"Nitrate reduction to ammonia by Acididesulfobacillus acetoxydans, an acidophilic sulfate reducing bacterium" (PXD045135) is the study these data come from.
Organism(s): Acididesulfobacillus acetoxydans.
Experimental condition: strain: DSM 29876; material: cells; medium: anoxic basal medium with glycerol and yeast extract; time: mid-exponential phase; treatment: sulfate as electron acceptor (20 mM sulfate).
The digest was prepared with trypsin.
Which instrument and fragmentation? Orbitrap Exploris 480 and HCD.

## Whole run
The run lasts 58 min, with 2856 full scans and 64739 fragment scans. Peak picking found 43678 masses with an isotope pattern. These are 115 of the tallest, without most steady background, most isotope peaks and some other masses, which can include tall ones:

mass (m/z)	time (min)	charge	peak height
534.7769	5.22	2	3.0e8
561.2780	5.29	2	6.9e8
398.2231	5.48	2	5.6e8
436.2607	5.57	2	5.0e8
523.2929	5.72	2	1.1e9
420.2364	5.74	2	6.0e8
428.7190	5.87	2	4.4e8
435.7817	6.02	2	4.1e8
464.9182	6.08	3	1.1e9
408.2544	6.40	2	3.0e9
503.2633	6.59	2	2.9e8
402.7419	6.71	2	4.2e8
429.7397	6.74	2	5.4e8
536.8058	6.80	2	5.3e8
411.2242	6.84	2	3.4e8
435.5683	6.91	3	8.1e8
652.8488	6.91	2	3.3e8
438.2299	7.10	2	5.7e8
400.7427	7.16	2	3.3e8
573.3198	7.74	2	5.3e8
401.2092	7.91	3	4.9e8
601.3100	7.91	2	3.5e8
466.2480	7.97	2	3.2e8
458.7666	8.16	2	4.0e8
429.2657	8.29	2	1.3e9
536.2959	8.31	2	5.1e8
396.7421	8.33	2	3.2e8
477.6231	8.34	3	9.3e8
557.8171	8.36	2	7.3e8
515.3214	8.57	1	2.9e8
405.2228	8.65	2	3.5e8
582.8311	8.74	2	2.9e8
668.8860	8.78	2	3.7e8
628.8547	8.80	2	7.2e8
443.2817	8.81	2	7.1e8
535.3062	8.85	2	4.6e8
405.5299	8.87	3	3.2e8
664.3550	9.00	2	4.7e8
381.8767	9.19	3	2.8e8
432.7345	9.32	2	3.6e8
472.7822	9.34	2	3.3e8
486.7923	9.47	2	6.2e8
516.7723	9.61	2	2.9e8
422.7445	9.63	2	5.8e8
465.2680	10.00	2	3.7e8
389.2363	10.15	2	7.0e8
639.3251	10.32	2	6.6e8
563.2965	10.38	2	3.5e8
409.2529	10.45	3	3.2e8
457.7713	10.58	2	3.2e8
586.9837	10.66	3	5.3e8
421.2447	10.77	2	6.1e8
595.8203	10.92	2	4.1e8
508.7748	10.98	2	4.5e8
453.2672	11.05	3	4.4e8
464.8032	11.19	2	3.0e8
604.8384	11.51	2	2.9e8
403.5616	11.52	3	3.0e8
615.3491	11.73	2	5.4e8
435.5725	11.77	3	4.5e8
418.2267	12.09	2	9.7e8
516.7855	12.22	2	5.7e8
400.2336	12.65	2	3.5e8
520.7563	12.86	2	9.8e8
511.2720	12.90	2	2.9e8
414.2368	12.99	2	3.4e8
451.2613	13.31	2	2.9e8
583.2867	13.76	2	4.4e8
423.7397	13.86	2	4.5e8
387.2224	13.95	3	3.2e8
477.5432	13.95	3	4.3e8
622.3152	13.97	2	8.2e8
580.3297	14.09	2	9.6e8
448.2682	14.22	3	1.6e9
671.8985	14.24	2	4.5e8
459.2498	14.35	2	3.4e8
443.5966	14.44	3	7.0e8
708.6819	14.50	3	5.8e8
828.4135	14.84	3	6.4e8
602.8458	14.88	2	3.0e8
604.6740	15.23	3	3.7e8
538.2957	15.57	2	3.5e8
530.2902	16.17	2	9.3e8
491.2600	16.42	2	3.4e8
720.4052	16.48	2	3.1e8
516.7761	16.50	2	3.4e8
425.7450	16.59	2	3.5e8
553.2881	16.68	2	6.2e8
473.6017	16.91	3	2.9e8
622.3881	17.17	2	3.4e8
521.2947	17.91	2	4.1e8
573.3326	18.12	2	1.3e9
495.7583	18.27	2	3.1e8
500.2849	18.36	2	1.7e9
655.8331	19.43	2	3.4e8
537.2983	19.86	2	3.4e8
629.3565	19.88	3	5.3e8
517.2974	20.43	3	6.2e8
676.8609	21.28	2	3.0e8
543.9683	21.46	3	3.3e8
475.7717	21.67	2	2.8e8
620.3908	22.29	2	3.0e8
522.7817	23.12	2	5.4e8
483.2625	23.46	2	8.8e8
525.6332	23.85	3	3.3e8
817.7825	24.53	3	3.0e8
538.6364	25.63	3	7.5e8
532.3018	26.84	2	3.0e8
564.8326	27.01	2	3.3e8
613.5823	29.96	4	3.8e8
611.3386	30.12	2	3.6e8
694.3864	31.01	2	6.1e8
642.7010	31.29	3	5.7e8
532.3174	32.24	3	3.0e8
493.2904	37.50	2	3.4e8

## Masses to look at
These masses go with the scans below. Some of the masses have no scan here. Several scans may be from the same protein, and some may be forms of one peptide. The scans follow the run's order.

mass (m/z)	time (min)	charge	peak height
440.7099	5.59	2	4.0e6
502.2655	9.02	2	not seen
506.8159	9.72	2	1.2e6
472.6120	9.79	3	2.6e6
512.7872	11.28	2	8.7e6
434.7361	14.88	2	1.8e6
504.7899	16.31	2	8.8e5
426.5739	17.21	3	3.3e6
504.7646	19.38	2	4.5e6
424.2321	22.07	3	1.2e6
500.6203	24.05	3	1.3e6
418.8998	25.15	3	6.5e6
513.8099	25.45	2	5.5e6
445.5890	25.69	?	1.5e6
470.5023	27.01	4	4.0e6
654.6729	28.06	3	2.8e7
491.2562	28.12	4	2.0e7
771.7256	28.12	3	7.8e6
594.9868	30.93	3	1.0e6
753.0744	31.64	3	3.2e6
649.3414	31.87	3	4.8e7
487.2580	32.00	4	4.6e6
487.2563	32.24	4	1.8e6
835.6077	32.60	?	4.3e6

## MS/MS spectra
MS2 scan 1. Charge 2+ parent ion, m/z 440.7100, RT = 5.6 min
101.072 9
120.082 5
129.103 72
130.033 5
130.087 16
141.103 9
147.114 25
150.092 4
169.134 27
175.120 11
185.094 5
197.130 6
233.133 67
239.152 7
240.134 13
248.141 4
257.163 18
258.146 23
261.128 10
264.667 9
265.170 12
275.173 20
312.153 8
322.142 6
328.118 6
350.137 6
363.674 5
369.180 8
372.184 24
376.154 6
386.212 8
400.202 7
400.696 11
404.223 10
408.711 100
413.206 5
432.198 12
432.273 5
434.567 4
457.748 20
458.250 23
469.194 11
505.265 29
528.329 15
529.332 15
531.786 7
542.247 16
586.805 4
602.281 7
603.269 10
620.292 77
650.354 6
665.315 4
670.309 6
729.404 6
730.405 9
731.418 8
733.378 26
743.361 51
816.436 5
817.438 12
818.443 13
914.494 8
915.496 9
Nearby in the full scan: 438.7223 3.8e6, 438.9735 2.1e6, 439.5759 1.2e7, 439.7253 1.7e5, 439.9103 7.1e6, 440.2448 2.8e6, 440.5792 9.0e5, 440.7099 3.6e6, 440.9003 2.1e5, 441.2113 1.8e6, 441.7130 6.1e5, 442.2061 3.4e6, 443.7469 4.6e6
Proposed peptides:
1) M[+15.9949]LDTEQK [0.99]
From: Small ribosomal subunit protein uS15 (rpsO, A0A8S0VY29)
Matched peaks: 408.711 = p-64(2+) | 620.292 = y5 | 129.103 = y1-18 | 233.133 = a2 | 505.265 = y4 | 733.378 = y6 | 147.114 = y1 | 258.146 = y2-17 | 275.173 = y2 | 257.163 = y2-18 | 542.247 = b5-64 | 130.087 = y1-17 | 432.198 = p-17(2+) | 261.128 = b2 | 603.269 = y5-17 | 101.072 = Imm-Q | 602.281 = y5-18 | 670.309 = b6-64 | 197.130 = b2-64 | 376.154 = b3 | 413.206 = b4-64

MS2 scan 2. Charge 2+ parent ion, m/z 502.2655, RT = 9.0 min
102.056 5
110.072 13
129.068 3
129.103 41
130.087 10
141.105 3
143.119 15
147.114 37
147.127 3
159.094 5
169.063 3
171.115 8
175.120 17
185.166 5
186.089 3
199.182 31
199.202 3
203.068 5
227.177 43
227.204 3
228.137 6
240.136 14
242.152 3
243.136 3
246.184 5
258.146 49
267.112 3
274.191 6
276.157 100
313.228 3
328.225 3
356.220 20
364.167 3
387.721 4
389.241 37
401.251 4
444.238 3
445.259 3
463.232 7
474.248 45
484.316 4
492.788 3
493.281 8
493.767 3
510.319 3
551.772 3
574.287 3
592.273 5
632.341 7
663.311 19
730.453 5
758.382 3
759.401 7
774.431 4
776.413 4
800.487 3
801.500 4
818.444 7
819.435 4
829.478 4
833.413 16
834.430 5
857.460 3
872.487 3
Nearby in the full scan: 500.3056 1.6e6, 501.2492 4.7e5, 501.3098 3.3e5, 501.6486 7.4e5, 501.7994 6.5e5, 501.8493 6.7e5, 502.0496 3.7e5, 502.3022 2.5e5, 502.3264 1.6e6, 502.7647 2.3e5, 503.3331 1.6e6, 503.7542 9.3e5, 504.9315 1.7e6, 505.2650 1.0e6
Proposed peptides:
1) AVGLAESSGGR [0.90]
From: Glutamyl-tRNA reductase (hemA, A0A8S0W3J2)
Matched peaks: 663.311 = y7 | 175.120 = y1 | 833.413 = y9 | 143.119 = a2 | 171.115 = b2 | 463.232 = y5 | 228.137 = b3 | 102.056 = Imm-E | 592.273 = y6 | 758.382 = y8-18

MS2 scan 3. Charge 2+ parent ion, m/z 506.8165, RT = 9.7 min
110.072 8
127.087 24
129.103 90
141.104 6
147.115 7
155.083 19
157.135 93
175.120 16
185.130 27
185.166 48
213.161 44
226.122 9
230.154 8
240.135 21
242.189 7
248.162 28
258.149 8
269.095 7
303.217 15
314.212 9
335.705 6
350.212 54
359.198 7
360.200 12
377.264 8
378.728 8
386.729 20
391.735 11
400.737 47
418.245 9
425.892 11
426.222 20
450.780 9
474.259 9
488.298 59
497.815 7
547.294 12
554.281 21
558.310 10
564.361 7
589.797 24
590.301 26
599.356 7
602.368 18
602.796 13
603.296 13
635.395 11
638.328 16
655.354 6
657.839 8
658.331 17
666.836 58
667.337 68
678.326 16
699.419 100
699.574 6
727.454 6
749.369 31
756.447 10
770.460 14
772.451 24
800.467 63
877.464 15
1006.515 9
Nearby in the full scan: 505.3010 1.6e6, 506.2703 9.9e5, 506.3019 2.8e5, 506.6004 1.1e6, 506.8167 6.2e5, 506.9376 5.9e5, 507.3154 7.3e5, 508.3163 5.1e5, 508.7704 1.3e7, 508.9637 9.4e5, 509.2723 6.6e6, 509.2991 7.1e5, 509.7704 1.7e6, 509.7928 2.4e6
Proposed peptides:
1) LVTPGEKIR [0.95]
From: FHA domain-containing protein (DEACI_0834, A0A8S0Y025)
Matched peaks: 699.419 = y6 | 800.467 = y7 | 350.212 = y6(2+) | 185.166 = a2 | 400.737 = y7(2+) | 213.161 = b2 | 602.368 = y5 | 175.120 = y1 | 391.735 = y7-18(2+) | 314.212 = b3
Apparently also in the isolation window: ALGPATEKAMEDRK [z=3] - 147.115 = y1 | 185.130 = b2 | 303.217 = y2 | 418.245 = y3 | 678.326 = y5 | 749.369 = y6 | 877.464 = y7

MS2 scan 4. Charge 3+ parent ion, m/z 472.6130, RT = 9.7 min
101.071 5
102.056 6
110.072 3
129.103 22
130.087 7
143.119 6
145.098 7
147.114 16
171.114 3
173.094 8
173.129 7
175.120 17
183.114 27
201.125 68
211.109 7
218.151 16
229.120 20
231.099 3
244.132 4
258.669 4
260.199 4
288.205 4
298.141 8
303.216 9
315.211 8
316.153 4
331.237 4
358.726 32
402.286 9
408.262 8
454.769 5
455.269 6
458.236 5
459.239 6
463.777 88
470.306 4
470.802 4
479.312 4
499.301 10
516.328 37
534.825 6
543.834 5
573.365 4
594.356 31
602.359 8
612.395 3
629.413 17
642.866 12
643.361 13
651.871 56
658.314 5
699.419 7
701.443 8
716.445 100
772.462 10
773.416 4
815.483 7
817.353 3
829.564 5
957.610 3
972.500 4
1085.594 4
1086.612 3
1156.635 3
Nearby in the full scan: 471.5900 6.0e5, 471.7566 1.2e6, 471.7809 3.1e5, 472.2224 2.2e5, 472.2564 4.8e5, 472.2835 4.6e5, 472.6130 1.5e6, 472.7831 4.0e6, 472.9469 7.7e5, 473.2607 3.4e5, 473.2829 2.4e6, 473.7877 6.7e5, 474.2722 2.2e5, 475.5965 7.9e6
Proposed peptides:
1) LDTEQKKEIIAK [0.99]
From: Small ribosomal subunit protein uS15 (rpsO, A0A8S0VY29)
Matched peaks: 201.125 = a2 | 651.871 = y11(2+) | 594.356 = y10(2+) | 129.103 = y1-18 | 229.120 = b2 | 218.151 = y2 | 147.114 = y1 | 643.361 = y11-17(2+) | 642.866 = y11-18(2+) | 211.109 = b2-18 | 130.087 = y1-17 | 534.825 = y9-18(2+) | 102.056 = Imm-E | 101.071 = Imm-Q | 829.564 = y7 | 543.834 = y9(2+) | 470.802 = y8-17(2+) | 331.237 = y3 | 470.306 = y8-18(2+) | 479.312 = y8(2+) | 573.365 = y5 | 972.500 = b8 | 1085.594 = b9 | 957.610 = y8
Apparently also in the isolation window: EVSLNVKR [z=2] - 175.120 = y1 | 303.216 = y2 | 316.153 = b3 | 402.286 = y3 | 516.328 = y4 | 629.413 = y5 | 716.445 = y6

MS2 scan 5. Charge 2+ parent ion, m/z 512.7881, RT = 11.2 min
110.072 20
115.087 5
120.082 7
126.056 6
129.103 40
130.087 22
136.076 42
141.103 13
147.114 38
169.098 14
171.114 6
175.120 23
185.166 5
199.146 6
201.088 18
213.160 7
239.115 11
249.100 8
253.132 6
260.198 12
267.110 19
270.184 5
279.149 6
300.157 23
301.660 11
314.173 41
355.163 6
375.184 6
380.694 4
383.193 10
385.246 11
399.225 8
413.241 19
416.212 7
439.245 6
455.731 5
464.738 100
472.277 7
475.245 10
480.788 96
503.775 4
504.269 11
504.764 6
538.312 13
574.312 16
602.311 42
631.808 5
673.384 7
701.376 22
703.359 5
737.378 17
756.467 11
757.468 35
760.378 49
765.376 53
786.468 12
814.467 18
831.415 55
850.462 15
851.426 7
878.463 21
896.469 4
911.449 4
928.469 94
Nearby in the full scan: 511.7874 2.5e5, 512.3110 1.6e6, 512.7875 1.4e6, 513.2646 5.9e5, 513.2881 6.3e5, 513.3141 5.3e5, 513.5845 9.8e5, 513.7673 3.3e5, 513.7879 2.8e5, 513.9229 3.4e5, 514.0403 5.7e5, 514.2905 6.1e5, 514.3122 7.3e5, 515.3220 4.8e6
Proposed peptides:
1) RAM[+15.9949]LNYLK [0.95]
From: Small ribosomal subunit protein uS15 (rpsO, A0A8S0VY29)
Matched peaks: 480.788 = p-64(2+) | 765.376 = b6 | 602.311 = b5 | 136.076 = Imm-Y | 129.103 = y1-18 | 147.114 = y1 | 130.087 = y1-17 | 701.376 = b6-64 | 878.463 = b7 | 814.467 = b7-64 | 737.378 = a6 | 850.462 = a7 | 538.312 = b5-64 | 260.198 = y2 | 301.660 = b5(2+) | 383.193 = b6(2+) | 375.184 = b3

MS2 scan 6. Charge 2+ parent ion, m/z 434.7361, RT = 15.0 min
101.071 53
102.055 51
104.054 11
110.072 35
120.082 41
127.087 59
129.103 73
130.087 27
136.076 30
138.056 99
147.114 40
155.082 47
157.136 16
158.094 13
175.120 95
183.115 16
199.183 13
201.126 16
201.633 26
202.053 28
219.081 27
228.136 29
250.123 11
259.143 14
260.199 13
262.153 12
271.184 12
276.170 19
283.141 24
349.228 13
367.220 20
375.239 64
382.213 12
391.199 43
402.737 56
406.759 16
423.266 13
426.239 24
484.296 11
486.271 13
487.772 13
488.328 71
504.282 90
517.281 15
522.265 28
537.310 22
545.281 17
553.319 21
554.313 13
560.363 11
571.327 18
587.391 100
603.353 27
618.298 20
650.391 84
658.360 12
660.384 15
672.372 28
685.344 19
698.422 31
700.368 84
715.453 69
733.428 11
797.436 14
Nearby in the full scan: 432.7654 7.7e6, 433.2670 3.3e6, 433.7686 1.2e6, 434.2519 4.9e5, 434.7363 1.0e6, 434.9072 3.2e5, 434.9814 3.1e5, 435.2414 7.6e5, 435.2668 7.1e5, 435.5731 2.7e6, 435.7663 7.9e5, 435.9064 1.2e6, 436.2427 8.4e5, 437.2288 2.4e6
Compared with scan 5, this peptide measures about 156.10 Da lighter. The peaks in common include scan 5's y1 and y2. Shifted by that mass: that scan's b3 to 219.081 (b2 here).
Proposed peptides:
1) AM[+15.9949]LNYLK [0.85]
From: Small ribosomal subunit protein uS15 (rpsO, A0A8S0VY29)
Matched peaks: 650.391 = y5 | 129.103 = y1-18 | 402.737 = p-64(2+) | 155.082 = b2-64 | 147.114 = y1 | 136.076 = Imm-Y | 130.087 = y1-17 | 219.081 = b2 | 537.310 = y4 | 797.436 = y6 | 260.199 = y2 | 423.266 = y3 | 658.360 = b6-64 | 382.213 = b4-64 | 104.054 = Imm-M | 733.428 = y6-64
Apparently also in the isolation window: VRDLSEVEVTR [z=3] - 175.120 = y1 | 276.170 = y2 | 375.239 = y3 | 484.296 = b4 | 504.282 = y4 | 571.327 = b5 | 603.353 = y5 | 700.368 = b6

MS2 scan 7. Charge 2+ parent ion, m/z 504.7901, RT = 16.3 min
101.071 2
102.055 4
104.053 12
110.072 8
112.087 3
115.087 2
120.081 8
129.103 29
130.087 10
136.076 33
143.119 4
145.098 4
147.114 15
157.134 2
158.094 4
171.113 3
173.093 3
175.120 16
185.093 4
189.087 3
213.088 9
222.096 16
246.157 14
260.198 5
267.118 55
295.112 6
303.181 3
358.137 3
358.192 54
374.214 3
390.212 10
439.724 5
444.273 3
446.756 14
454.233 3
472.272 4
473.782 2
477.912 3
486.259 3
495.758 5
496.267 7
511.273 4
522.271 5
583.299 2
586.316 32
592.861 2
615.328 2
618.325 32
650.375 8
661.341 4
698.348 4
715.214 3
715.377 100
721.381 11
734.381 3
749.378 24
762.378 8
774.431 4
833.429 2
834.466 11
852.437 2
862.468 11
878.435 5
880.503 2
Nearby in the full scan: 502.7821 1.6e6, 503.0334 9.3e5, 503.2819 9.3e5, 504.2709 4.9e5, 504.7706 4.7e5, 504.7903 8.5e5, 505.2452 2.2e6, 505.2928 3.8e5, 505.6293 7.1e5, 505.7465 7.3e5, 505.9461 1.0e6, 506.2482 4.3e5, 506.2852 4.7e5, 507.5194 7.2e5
Compared with scan 5, the neutral mass is about 16.00 Da lighter. Recurring here: scan 5's y1 and y2. Shifted by that mass: scan 5's b5 to 586.316, b6 to 749.378, b7 to 862.468.
Proposed peptides:
1) RAMLNYLK [0.95]
From: Small ribosomal subunit protein uS15 (rpsO, A0A8S0VY29)
Matched peaks: 136.076 = Imm-Y | 586.316 = b5 | 129.103 = y1-18 | 749.378 = b6 | 147.114 = y1 | 104.053 = Imm-M | 721.381 = a6 | 834.466 = a7 | 862.468 = b7 | 130.087 = y1-17 | 260.198 = y2 | 472.272 = b4 | 112.087 = Imm-R-17
Apparently also in the isolation window: MYPDLSQR [z=2] - 175.120 = y1 | 295.112 = b2 | 303.181 = y2 | 390.212 = y3 | 618.325 = y5 | 715.377 = y6 | 878.435 = y7

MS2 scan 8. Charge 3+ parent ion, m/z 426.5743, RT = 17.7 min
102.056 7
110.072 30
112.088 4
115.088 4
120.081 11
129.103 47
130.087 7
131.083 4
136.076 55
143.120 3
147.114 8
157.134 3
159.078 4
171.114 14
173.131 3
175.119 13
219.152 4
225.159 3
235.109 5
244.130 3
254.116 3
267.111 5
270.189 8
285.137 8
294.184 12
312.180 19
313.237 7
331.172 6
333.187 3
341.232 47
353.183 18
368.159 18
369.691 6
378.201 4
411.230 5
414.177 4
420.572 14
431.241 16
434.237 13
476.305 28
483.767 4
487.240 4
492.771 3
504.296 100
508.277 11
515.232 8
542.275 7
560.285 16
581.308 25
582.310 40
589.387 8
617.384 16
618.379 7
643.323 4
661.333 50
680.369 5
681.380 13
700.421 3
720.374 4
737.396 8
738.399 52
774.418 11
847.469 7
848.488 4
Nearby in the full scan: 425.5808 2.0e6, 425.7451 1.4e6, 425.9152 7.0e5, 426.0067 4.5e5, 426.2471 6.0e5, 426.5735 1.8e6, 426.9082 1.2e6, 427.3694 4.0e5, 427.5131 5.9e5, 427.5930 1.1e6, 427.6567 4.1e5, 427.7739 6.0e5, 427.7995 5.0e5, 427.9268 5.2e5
Proposed peptides:
1) RIAYLTEHFK [0.99]
From: Small ribosomal subunit protein uS15 (rpsO, A0A8S0VY29)
Matched peaks: 504.296 = b4 | 136.076 = Imm-Y | 661.333 = y5 | 129.103 = y1-18 | 341.232 = b3 | 110.072 = Imm-H | 368.159 = internal TEH | 431.241 = y3 | 560.285 = y4 | 617.384 = b5 | 420.572 = p-18(3+) | 294.184 = y2 | 774.418 = y6 | 120.081 = Imm-F | 147.114 = y1 | 285.137 = internal HF | 589.387 = a5 | 270.189 = b2 | 102.056 = Imm-E | 847.469 = b7 | 542.275 = y4-18 | 313.237 = a3 | 130.087 = y1-17 | 331.172 = y5(2+) | 267.111 = internal EH | 235.109 = internal AY | 483.767 = b8-18(2+) | 643.323 = y5-18 | 112.088 = Imm-R-17 | 414.177 = internal EHF | 378.201 = internal YLT | 700.421 = b6-18 | 492.771 = b8(2+)

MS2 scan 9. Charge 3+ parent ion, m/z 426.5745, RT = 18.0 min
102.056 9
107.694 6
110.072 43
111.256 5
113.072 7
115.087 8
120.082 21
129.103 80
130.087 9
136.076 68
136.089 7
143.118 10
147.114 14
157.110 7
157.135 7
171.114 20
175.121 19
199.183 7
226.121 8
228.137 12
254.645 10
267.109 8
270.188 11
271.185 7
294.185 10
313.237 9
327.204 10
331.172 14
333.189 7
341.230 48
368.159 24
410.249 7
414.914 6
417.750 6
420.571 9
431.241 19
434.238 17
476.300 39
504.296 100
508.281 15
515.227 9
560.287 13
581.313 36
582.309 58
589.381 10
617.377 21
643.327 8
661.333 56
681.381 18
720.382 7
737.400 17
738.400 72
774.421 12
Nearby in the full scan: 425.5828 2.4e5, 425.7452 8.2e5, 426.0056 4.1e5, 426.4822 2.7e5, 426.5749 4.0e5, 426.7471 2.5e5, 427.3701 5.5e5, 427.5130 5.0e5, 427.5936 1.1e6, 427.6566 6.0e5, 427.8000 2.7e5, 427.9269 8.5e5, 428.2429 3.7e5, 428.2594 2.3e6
The same precursor as scan 8 and at about the same time. The peaks in common include scan 8's b5, y1, y2, y3, y4, y5, y5(2+) and y6.
Proposed peptides:
1) RIAYLTEHFK [0.99]
From: Small ribosomal subunit protein uS15 (rpsO, A0A8S0VY29)
Matched peaks: 504.296 = b4 | 129.103 = y1-18 | 136.076 = Imm-Y | 661.333 = y5 | 341.230 = b3 | 110.072 = Imm-H | 476.300 = a4 | 368.159 = internal TEH | 120.082 = Imm-F | 617.377 = b5 | 431.241 = y3 | 147.114 = y1 | 331.172 = y5(2+) | 560.287 = y4 | 774.421 = y6 | 270.188 = b2 | 294.185 = y2 | 589.381 = a5 | 102.056 = Imm-E | 130.087 = y1-17 | 515.227 = internal TEHF | 313.237 = a3 | 420.571 = p-18(3+) | 643.327 = y5-18 | 267.109 = internal EH

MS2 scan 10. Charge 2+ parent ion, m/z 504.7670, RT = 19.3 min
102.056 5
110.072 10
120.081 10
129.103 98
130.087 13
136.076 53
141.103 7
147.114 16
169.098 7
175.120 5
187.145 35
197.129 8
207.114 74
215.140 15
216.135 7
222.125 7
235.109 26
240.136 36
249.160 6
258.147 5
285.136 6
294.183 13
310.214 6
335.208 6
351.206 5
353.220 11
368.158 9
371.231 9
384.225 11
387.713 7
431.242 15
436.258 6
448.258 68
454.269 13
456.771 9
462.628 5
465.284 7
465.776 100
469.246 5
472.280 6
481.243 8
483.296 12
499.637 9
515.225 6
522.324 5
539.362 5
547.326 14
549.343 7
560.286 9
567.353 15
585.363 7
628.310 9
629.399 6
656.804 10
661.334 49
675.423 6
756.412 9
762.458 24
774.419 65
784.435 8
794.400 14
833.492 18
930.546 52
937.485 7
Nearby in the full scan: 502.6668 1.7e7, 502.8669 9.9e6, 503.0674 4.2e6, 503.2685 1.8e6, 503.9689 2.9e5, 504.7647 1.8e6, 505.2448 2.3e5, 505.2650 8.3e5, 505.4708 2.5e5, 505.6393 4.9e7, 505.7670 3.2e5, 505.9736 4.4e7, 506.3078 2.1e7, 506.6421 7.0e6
Relative to scan 8, this peptide measures about 269.18 Da lighter. Recurring here: scan 8's y1, y2, y3, y4, y5 and y6. Moved by the same mass: scan 8's b4 to 235.109 (b2 here).
Proposed peptides:
1) AYLTEHFK [0.99]
From: Small ribosomal subunit protein uS15 (rpsO, A0A8S0VY29)
Matched peaks: 129.103 = y1-18 | 207.114 = a2 | 774.419 = y6 | 136.076 = Imm-Y | 661.334 = y5 | 235.109 = b2 | 147.114 = y1 | 431.242 = y3 | 294.183 = y2 | 130.087 = y1-17 | 110.072 = Imm-H | 120.081 = Imm-F | 368.158 = internal TEH | 560.286 = y4 | 756.412 = y6-18 | 481.243 = internal LTEH | 387.713 = y6(2+) | 937.485 = y7 | 515.225 = internal TEHF | 102.056 = Imm-E | 469.246 = y7(2+)

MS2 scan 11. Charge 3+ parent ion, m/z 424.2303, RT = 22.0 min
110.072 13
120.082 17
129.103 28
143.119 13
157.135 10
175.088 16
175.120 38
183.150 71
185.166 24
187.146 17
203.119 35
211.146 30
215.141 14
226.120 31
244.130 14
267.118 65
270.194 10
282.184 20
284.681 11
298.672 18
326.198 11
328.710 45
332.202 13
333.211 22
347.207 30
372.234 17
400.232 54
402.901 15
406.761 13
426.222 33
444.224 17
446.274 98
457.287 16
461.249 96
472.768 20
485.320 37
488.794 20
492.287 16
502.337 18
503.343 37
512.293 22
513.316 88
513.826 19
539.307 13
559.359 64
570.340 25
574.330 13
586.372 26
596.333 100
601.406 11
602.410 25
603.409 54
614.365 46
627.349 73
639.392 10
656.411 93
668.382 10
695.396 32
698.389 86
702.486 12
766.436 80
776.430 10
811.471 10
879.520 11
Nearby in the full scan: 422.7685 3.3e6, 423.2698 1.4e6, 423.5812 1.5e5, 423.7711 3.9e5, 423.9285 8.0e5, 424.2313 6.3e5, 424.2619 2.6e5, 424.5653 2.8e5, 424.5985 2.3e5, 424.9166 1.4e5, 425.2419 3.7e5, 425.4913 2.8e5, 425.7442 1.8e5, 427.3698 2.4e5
Proposed peptides:
1) M[+15.9949]FPIAVGLNHR [0.99]
From: Glutamyl-tRNA reductase (hemA, A0A8S0W3J2)
Matched peaks: 596.333 = y5 | 766.436 = y7 | 267.118 = a2 | 175.120 = y1 | 426.222 = y3 | 695.396 = y6 | 282.184 = internal PIA | 488.794 = y9(2+) | 298.672 = y5(2+) | 120.082 = Imm-F | 402.901 = p-64(3+) | 110.072 = Imm-H | 539.307 = y4 | 879.520 = y8 | 326.198 = y9(3+) | 668.382 = b7-64
Apparently also in the isolation window: RGSVLTPLGTLR [z=3] - 400.232 = b4 | 446.274 = y4 | 513.316 = b5 | 559.359 = y5 | 614.365 = b6 | 656.411 = y6

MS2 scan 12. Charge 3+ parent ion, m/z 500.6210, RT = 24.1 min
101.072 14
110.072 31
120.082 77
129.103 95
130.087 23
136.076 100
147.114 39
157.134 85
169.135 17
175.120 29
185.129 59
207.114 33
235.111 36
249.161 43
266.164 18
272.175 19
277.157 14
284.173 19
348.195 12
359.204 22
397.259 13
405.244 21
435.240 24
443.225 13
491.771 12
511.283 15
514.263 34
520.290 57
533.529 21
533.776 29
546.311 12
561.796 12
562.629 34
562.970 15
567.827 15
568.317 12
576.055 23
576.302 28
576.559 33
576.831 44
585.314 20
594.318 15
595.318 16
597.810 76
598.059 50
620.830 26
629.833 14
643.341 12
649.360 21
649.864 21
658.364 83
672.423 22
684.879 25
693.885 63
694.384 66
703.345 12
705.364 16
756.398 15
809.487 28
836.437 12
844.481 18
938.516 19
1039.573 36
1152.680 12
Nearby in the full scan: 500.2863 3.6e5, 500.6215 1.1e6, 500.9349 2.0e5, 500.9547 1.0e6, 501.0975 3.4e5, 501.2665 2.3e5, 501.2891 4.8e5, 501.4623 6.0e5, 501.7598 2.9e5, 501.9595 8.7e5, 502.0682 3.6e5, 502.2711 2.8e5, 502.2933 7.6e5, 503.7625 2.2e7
Proposed peptides:
1) IAYLTEHFKLHK [0.99]
From: Small ribosomal subunit protein uS15 (rpsO, A0A8S0VY29)
Matched peaks: 136.076 = Imm-Y | 129.103 = y1-18 | 157.134 = a2 | 658.364 = y10(2+) | 120.082 = Imm-F | 694.384 = y11(2+) isotope | 693.885 = y11(2+) | 185.129 = b2 | 520.290 = y8(2+) | 576.831 = y9(2+) | 249.161 = internal YL-28 | 147.114 = y1 | 235.111 = internal AY | 1039.573 = y8 | 207.114 = internal AY-28 | 110.072 = Imm-H | 809.487 = y6 | 684.879 = y11-18(2+) | 130.087 = y1-17 | 672.423 = y5 | 405.244 = y6(2+) | 649.864 = y10-18(2+) isotope | 649.360 = y10-18(2+) | 284.173 = y2 | 266.164 = y2-18 | 567.827 = y9-18(2+) | 511.283 = y8-18(2+) | 277.157 = internal YL | 397.259 = y3 | 568.317 = y9-17(2+) | 348.195 = b3

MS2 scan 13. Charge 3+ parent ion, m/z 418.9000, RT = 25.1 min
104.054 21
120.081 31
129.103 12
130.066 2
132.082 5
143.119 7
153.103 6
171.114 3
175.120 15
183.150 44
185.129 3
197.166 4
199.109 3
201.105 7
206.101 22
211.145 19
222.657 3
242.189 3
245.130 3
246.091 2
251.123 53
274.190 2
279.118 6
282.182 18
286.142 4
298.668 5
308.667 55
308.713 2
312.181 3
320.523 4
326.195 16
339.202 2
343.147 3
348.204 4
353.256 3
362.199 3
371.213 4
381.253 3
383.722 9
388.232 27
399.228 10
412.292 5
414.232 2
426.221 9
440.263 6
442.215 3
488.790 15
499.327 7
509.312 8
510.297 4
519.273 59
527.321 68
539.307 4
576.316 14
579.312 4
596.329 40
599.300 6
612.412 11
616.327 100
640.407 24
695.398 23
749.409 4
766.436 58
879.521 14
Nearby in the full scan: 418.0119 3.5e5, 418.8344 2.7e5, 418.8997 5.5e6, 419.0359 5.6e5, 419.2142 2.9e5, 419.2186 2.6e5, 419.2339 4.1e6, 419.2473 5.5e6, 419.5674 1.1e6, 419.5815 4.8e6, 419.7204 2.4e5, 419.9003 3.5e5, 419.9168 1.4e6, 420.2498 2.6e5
Compared with scan 11, the neutral mass is about 15.99 Da lighter. The peaks in common include that scan's y4, y5, y5(2+), y6, y7, y8, y9(2+) and y9(3+).
Proposed peptides:
1) MFPIAVGLNHR [0.99]
From: Glutamyl-tRNA reductase (hemA, A0A8S0W3J2)
Matched peaks: 766.436 = y7 | 251.123 = a2 | 596.329 = y5 | 120.081 = Imm-F | 695.398 = y6 | 104.054 = Imm-M | 282.182 = internal PIA | 326.195 = y9(3+) | 488.790 = y9(2+) | 175.120 = y1 | 879.521 = y8 | 383.722 = y7(2+) | 426.221 = y3 | 279.118 = b2 | 440.263 = y8(2+) | 298.668 = y5(2+) | 348.204 = y6(2+) | 539.307 = y4 | 749.409 = y7-17 | 312.181 = y2 | 381.253 = internal PIAV
Apparently also in the isolation window: KLGLDIPMNVR [z=3] - 242.189 = b2 | 274.190 = y2 | 388.232 = y3 | 412.292 = b4 | 519.273 = y4 | 527.321 = b5 | 616.327 = y5 | 640.407 = b6

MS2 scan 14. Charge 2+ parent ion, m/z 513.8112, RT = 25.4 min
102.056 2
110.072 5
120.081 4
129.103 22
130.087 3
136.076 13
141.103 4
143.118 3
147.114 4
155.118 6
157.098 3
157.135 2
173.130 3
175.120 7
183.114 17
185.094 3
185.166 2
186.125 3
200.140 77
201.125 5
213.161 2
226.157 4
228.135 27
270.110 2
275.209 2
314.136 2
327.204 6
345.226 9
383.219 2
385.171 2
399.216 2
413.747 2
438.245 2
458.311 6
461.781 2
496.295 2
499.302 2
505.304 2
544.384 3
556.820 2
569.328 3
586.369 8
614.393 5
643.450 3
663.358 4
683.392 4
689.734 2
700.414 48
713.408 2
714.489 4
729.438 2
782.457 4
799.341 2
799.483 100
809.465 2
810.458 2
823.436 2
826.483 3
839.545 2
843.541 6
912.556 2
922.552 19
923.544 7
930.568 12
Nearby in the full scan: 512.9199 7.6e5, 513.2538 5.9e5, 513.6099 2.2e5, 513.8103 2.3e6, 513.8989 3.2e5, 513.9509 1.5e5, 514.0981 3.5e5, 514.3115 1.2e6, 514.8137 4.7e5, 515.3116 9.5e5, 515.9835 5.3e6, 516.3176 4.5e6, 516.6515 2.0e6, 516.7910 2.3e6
Proposed peptides:
1) NIVNQLGLR [0.99]
From: Small ribosomal subunit protein uS15 (rpsO, A0A8S0VY29)
Matched peaks: 799.483 = y7 | 200.140 = a2 | 700.414 = y6 | 228.135 = b2 | 345.226 = y3 | 586.369 = y5 | 175.120 = y1 | 458.311 = y4 | 327.204 = b3 | 782.457 = y7-17 | 683.392 = y6-17 | 213.161 = internal IV | 185.166 = internal IV-28

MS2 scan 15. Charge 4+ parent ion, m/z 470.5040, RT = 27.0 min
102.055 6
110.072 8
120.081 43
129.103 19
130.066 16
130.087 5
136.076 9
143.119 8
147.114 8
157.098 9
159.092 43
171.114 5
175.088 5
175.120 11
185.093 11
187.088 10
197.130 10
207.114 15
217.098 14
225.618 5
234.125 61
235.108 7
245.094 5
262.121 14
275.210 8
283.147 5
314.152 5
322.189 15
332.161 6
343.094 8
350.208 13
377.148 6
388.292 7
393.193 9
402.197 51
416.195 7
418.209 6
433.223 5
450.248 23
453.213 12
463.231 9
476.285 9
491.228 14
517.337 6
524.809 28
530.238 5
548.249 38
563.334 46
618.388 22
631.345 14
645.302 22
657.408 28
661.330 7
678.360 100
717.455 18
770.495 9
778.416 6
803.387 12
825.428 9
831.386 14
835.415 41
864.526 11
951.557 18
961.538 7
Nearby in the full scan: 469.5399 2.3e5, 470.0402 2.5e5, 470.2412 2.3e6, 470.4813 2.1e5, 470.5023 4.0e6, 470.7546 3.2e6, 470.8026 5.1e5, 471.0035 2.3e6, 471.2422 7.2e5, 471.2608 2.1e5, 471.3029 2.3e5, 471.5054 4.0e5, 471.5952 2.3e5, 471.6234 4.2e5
Proposed peptides: not identified

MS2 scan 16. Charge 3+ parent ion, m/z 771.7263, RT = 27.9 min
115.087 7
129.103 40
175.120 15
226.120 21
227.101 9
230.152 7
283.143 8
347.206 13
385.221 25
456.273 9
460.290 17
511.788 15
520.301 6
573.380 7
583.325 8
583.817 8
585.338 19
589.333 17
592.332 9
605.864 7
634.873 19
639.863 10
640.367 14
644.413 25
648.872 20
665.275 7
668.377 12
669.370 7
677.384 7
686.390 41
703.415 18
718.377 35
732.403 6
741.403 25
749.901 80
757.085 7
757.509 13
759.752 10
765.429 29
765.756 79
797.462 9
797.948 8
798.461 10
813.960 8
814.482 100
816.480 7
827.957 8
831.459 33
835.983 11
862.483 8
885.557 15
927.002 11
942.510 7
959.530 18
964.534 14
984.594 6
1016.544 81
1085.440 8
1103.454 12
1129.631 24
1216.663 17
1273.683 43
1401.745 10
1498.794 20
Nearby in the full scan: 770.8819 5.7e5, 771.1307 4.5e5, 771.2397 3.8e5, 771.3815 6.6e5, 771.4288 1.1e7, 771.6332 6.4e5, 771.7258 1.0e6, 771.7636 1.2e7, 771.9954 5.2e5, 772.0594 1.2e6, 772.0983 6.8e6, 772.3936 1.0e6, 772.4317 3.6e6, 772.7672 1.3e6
Proposed peptides:
1) YQQHEGDTGSPEVQIALLTAR [0.90]
From: Small ribosomal subunit protein uS15 (rpsO, A0A8S0VY29)
Matched peaks: 644.413 = y6 | 460.290 = y4 | 175.120 = y1 | 885.557 = y8 | 347.206 = y3 | 1103.454 = b10 | 1085.440 = b10-18 | 573.380 = y5 | 605.864 = y11(2+) | 665.275 = b12(2+)
Apparently also in the isolation window: RLDSLTKPQGSLGQLEEIATR [z=3] - 385.221 = b3 | 585.338 = b5 | 589.333 = y5 | 686.390 = b6 | 718.377 = y6 | 814.482 = b7 | 831.459 = y7 | 1016.544 = y9 | 1129.631 = y10 | 1216.663 = y11 | 1273.683 = y12 | 1401.745 = y13 | 1498.794 = y14

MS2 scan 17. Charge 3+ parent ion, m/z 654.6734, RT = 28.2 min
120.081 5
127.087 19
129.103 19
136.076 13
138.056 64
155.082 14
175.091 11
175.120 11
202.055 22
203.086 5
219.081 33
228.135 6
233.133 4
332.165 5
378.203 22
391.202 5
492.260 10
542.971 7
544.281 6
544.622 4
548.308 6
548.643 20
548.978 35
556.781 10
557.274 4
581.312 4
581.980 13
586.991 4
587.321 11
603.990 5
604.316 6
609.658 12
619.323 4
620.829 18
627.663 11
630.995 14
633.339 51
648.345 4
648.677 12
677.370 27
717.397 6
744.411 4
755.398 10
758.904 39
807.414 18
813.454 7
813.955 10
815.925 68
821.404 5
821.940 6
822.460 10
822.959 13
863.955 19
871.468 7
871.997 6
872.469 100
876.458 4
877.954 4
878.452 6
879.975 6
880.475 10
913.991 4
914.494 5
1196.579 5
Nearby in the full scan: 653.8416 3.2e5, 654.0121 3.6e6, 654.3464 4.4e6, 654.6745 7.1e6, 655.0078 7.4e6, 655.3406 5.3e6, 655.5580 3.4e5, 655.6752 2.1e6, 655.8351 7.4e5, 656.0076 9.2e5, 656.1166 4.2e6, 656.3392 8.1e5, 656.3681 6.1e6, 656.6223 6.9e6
Proposed peptides:
1) AM[+15.9949]LNYLKELDFNRYR [0.99]
From: Small ribosomal subunit protein uS15 (rpsO, A0A8S0VY29)
Matched peaks: 872.469 = y13(2+) | 815.925 = y12(2+) | 633.339 = p-64(3+) | 758.904 = y11(2+) | 219.081 = b2 | 677.370 = y10(2+) | 378.203 = y5(2+) | 863.955 = y13-17(2+) | 620.829 = y9(2+) | 807.414 = y12-17(2+) | 155.082 = b2-64 | 630.995 = y14(3+) | 581.980 = y13(3+) | 136.076 = Imm-Y | 175.120 = y1 | 556.781 = y8(2+) | 755.398 = y5 | 492.260 = y7(2+) | 228.135 = internal LN | 391.202 = internal LNY | 332.165 = b3 | 120.081 = Imm-F

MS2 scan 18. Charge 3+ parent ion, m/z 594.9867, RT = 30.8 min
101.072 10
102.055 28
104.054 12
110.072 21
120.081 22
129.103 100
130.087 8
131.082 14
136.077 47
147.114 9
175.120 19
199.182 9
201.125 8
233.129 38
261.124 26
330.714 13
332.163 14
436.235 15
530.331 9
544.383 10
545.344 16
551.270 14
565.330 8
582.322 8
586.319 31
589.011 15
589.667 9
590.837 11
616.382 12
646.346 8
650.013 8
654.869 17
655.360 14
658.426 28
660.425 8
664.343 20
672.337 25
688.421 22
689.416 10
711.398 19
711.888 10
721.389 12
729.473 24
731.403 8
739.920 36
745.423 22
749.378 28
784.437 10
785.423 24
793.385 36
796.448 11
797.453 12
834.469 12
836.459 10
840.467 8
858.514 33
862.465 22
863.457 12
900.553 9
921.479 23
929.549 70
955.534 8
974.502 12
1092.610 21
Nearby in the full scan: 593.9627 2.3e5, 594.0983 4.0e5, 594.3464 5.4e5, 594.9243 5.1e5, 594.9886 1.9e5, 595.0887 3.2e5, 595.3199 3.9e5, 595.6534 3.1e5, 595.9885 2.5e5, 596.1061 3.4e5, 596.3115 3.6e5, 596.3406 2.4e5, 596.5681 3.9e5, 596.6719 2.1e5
Against scan 7, this peptide measures about 774.37 Da heavier. The peaks in common include that scan's b5, b6 and b7. Moved by the same mass: scan 7's y1 to 921.479 (y7 here).
Proposed peptides:
1) RAMLNYLKELDFNR [0.99]
From: Small ribosomal subunit protein uS15 (rpsO, A0A8S0VY29)
Matched peaks: 136.077 = Imm-Y | 793.385 = y6 | 586.319 = b5 | 749.378 = b6 | 102.055 = Imm-E | 921.479 = y7 | 862.465 = b7 | 120.081 = Imm-F | 664.343 = y5 | 175.120 = y1 | 436.235 = y3 | 721.389 = a6 | 834.469 = a7 | 104.054 = Imm-M

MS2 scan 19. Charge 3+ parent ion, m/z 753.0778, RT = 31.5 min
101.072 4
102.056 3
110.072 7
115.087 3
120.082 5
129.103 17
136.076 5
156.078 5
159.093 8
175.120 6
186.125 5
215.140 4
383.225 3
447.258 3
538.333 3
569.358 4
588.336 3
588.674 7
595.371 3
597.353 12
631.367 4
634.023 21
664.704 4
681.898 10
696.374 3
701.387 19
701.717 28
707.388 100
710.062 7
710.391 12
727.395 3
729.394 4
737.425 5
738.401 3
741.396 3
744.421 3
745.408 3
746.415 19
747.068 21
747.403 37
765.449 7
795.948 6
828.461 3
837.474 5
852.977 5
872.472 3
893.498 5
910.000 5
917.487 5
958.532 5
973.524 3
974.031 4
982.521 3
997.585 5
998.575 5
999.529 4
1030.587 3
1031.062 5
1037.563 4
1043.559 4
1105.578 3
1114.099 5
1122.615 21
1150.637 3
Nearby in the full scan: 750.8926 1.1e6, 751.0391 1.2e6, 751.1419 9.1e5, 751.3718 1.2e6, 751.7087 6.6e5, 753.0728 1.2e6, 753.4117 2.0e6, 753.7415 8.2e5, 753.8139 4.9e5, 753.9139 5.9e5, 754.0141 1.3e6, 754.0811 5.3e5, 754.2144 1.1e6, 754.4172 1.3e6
Proposed peptides:
1) ELDFNRYRNIVNQLGLRH [0.60]
From: Small ribosomal subunit protein uS15 (rpsO, A0A8S0VY29), if the peptide is right
Matched peaks: 747.403 = p-17(3+) | 747.068 = p-18(3+) | 634.023 = y15(3+) | 110.072 = Imm-H | 136.076 = Imm-Y | 156.078 = y1 | 837.474 = y7 | 120.082 = Imm-F | 999.529 = y16-17(2+) | 215.140 = a2 | 974.031 = b16(2+) isotope | 101.072 = Imm-Q | 973.524 = b16(2+) | 102.056 = a1 | 595.371 = y5

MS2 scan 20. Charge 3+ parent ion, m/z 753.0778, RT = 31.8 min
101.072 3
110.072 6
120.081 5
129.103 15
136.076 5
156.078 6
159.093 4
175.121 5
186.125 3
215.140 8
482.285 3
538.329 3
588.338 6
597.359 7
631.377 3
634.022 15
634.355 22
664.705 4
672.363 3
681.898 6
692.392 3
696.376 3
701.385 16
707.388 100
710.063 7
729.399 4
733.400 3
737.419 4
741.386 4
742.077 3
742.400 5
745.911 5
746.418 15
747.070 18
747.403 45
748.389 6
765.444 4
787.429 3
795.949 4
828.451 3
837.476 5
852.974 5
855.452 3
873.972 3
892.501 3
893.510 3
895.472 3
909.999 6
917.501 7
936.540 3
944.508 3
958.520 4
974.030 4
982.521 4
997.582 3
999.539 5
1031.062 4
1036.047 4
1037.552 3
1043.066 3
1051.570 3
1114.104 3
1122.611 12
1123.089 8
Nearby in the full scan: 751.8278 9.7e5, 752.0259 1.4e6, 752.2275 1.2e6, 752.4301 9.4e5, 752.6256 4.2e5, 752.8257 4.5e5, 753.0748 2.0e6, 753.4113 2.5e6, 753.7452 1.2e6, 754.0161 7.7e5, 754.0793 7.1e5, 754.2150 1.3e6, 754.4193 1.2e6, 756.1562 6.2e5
Proposed peptides:
1) ELDFNRYRNIVNQLGLRH [0.60]
From: Small ribosomal subunit protein uS15 (rpsO, A0A8S0VY29), if the peptide is right
Matched peaks: 747.403 = p-17(3+) | 634.355 = y15(3+) isotope | 747.070 = p-18(3+) | 634.022 = y15(3+) | 215.140 = a2 | 710.063 = y17(3+) | 110.072 = Imm-H | 156.078 = y1 | 837.476 = y7 | 120.081 = Imm-F | 136.076 = Imm-Y | 1051.570 = b17(2+) | 101.072 = Imm-Q | 482.285 = y4 | 672.363 = y16(3+) | 1043.066 = b17-17(2+) | 936.540 = y8

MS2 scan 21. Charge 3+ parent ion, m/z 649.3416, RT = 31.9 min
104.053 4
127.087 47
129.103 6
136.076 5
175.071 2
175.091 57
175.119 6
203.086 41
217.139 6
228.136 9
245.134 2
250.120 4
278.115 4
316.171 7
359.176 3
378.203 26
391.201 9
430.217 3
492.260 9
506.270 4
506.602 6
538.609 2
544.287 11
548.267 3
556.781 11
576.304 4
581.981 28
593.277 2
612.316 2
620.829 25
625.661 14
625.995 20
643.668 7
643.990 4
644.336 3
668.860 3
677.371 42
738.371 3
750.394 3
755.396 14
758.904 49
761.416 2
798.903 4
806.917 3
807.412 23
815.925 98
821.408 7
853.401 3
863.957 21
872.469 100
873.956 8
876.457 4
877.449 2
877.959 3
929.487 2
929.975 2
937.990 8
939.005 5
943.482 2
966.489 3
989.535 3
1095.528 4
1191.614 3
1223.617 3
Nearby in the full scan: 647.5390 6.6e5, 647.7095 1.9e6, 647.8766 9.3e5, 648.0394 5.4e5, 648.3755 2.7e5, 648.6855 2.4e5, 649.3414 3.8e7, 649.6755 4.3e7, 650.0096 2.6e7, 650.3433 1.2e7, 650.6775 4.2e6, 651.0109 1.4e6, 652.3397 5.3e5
Against scan 17, the neutral mass is about 16.00 Da lighter. Recurring here: that scan's y7(2+), y8(2+), y9(2+), y10(2+), y11(2+), y12(2+), y13(2+) and y13(3+). Shifted by that mass, divided by the ion's charge: scan 17's b2 to 203.086, b3 to 316.171, y14(3+) to 625.661.
Proposed peptides:
1) AMLNYLKELDFNRYR [0.99]
From: Small ribosomal subunit protein uS15 (rpsO, A0A8S0VY29)
Matched peaks: 872.469 = y13(2+) | 815.925 = y12(2+) | 175.091 = a2 | 758.904 = y11(2+) | 677.371 = y10(2+) | 203.086 = b2 | 581.981 = y13(3+) | 378.203 = y5(2+) | 620.829 = y9(2+) | 807.412 = y12-17(2+) | 863.957 = y13-17(2+) | 625.995 = y14(3+) isotope | 755.396 = y5 | 625.661 = y14(3+) | 544.287 = y12(3+) | 556.781 = y8(2+) | 228.136 = internal LN | 391.201 = internal LNY | 492.260 = y7(2+) | 937.990 = y14(2+) | 316.171 = b3 | 643.668 = p-17(3+) | 175.119 = y1 | 217.139 = internal ML-28 | 136.076 = Imm-Y | 250.120 = internal NY-28 | 104.053 = Imm-M | 1095.528 = y8-17 | 278.115 = internal NY | 430.217 = b4 | 750.394 = y11-17(2+) | 853.401 = y6-17 | 359.176 = internal MLN | 668.860 = y10-17(2+) | 1223.617 = y9-17 | 548.267 = y8-17(2+) | 966.489 = y7-17 | 738.371 = y5-17 | 806.917 = y12-18(2+) | 1191.614 = b10 | 245.134 = internal ML | 612.316 = y9-17(2+) | 593.277 = b5 | 877.449 = b14-18(2+)

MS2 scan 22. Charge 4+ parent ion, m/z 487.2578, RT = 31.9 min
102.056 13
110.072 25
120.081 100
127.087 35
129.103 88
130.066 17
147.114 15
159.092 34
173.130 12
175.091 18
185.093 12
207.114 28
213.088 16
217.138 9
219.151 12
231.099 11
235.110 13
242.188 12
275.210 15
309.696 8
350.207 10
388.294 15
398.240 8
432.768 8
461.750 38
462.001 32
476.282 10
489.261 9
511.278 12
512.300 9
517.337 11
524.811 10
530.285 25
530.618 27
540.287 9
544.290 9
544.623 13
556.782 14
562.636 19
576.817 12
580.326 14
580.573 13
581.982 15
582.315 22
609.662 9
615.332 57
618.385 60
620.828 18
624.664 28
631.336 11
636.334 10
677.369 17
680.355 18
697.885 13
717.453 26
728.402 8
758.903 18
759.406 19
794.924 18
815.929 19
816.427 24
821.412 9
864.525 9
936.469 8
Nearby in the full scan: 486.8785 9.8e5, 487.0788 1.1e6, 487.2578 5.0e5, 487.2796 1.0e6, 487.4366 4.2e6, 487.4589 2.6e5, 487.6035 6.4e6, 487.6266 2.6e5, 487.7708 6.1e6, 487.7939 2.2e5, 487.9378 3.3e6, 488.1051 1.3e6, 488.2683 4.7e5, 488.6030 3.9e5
The same neutral mass as scan 21, at another charge and at about the same time. Shared peaks include scan 21's y8(2+), y9(2+), y10(2+), y11(2+), y12(2+), y12(3+) and y13(3+).
Proposed peptides:
1) AMLNYLKELDFNRYR [0.90]
From: Small ribosomal subunit protein uS15 (rpsO, A0A8S0VY29)
Matched peaks: 120.081 = Imm-F | 530.285 = b9-17(2+) | 816.427 = y12(2+) isotope | 582.315 = y13(3+) isotope | 815.929 = y12(2+) | 759.406 = y11(2+) isotope | 758.903 = y11(2+) | 620.828 = y9(2+) | 175.091 = a2 | 677.369 = y10(2+) | 581.982 = y13(3+) | 556.782 = y8(2+) | 102.056 = Imm-E | 544.623 = y12(3+) isotope | 544.290 = y12(3+)

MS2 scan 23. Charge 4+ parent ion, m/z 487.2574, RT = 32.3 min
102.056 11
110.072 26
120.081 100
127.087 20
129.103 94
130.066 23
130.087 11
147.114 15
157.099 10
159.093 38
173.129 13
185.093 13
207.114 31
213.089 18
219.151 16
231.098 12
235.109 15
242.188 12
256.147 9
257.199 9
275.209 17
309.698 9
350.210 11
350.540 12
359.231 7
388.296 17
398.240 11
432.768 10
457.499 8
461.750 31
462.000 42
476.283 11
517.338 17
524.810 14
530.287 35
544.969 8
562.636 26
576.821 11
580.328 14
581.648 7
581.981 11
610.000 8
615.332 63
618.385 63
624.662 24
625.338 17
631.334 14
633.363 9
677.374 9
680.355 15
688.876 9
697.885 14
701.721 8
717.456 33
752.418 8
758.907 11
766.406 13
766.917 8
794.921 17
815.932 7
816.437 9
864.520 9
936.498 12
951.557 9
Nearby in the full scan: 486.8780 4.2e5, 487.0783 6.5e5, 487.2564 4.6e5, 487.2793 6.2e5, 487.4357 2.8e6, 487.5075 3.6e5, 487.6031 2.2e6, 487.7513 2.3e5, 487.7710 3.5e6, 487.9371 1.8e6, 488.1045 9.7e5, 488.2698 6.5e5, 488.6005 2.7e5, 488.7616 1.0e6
The same precursor as scan 22 and at about the same time. Shared peaks include scan 22's y10(2+), y11(2+), y12(2+) and y13(3+).
Proposed peptides:
1) AMLNYLKELDFNRYR [0.90]
From: Small ribosomal subunit protein uS15 (rpsO, A0A8S0VY29)
Matched peaks: 120.081 = Imm-F | 530.287 = b9-17(2+) | 102.056 = Imm-E | 581.981 = y13(3+) | 758.907 = y11(2+) | 677.374 = y10(2+) | 816.437 = b7-18 | 815.932 = y12(2+)

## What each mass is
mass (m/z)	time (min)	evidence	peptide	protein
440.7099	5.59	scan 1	M[+15.9949]LDTEQK	rpsO
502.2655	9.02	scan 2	AVGLAESSGGR	hemA
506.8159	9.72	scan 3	LVTPGEKIR	FHA domain-containing protein (A0A8S0Y025)
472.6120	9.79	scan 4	LDTEQKKEIIAK	rpsO
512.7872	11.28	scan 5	RAM[+15.9949]LNYLK	rpsO
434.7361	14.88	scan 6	AM[+15.9949]LNYLK	rpsO
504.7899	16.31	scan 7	RAMLNYLK	rpsO
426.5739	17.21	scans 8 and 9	RIAYLTEHFK	rpsO
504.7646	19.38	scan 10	AYLTEHFK	rpsO
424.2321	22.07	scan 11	M[+15.9949]FPIAVGLNHR	hemA
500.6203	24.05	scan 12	IAYLTEHFKLHK	rpsO
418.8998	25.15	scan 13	MFPIAVGLNHR	hemA
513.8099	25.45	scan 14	NIVNQLGLR	rpsO
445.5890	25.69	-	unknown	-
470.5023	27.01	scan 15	unknown	-
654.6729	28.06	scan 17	AM[+15.9949]LNYLKELDFNRYR	rpsO
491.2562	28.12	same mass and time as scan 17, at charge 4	AM[+15.9949]LNYLKELDFNRYR	rpsO
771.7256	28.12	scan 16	YQQHEGDTGSPEVQIALLTAR	rpsO
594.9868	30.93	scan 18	RAMLNYLKELDFNR	rpsO
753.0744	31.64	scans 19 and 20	ELDFNRYRNIVNQLGLRH (uncertain)	rpsO, if the peptide is right
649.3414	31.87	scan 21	AMLNYLKELDFNRYR	rpsO
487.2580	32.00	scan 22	AMLNYLKELDFNRYR	rpsO
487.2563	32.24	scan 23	AMLNYLKELDFNRYR	rpsO
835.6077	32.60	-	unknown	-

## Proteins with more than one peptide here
- Scans 1, 4, 5, 6, 7, 8, 9, 10, 12, 14, 16, 17, 18, 21, 22 and 23: 11 peptides of Small ribosomal subunit protein uS15 (rpsO, A0A8S0VY29). These scans cover residues 1-46 and 63-87 of its 88 residues. Scans 19 and 20 may belong here too.
- Scans 2, 11 and 13: 2 peptides of Glutamyl-tRNA reductase (hemA, A0A8S0W3J2). These scans cover residues 1-11 and 219-229 of its 445 residues.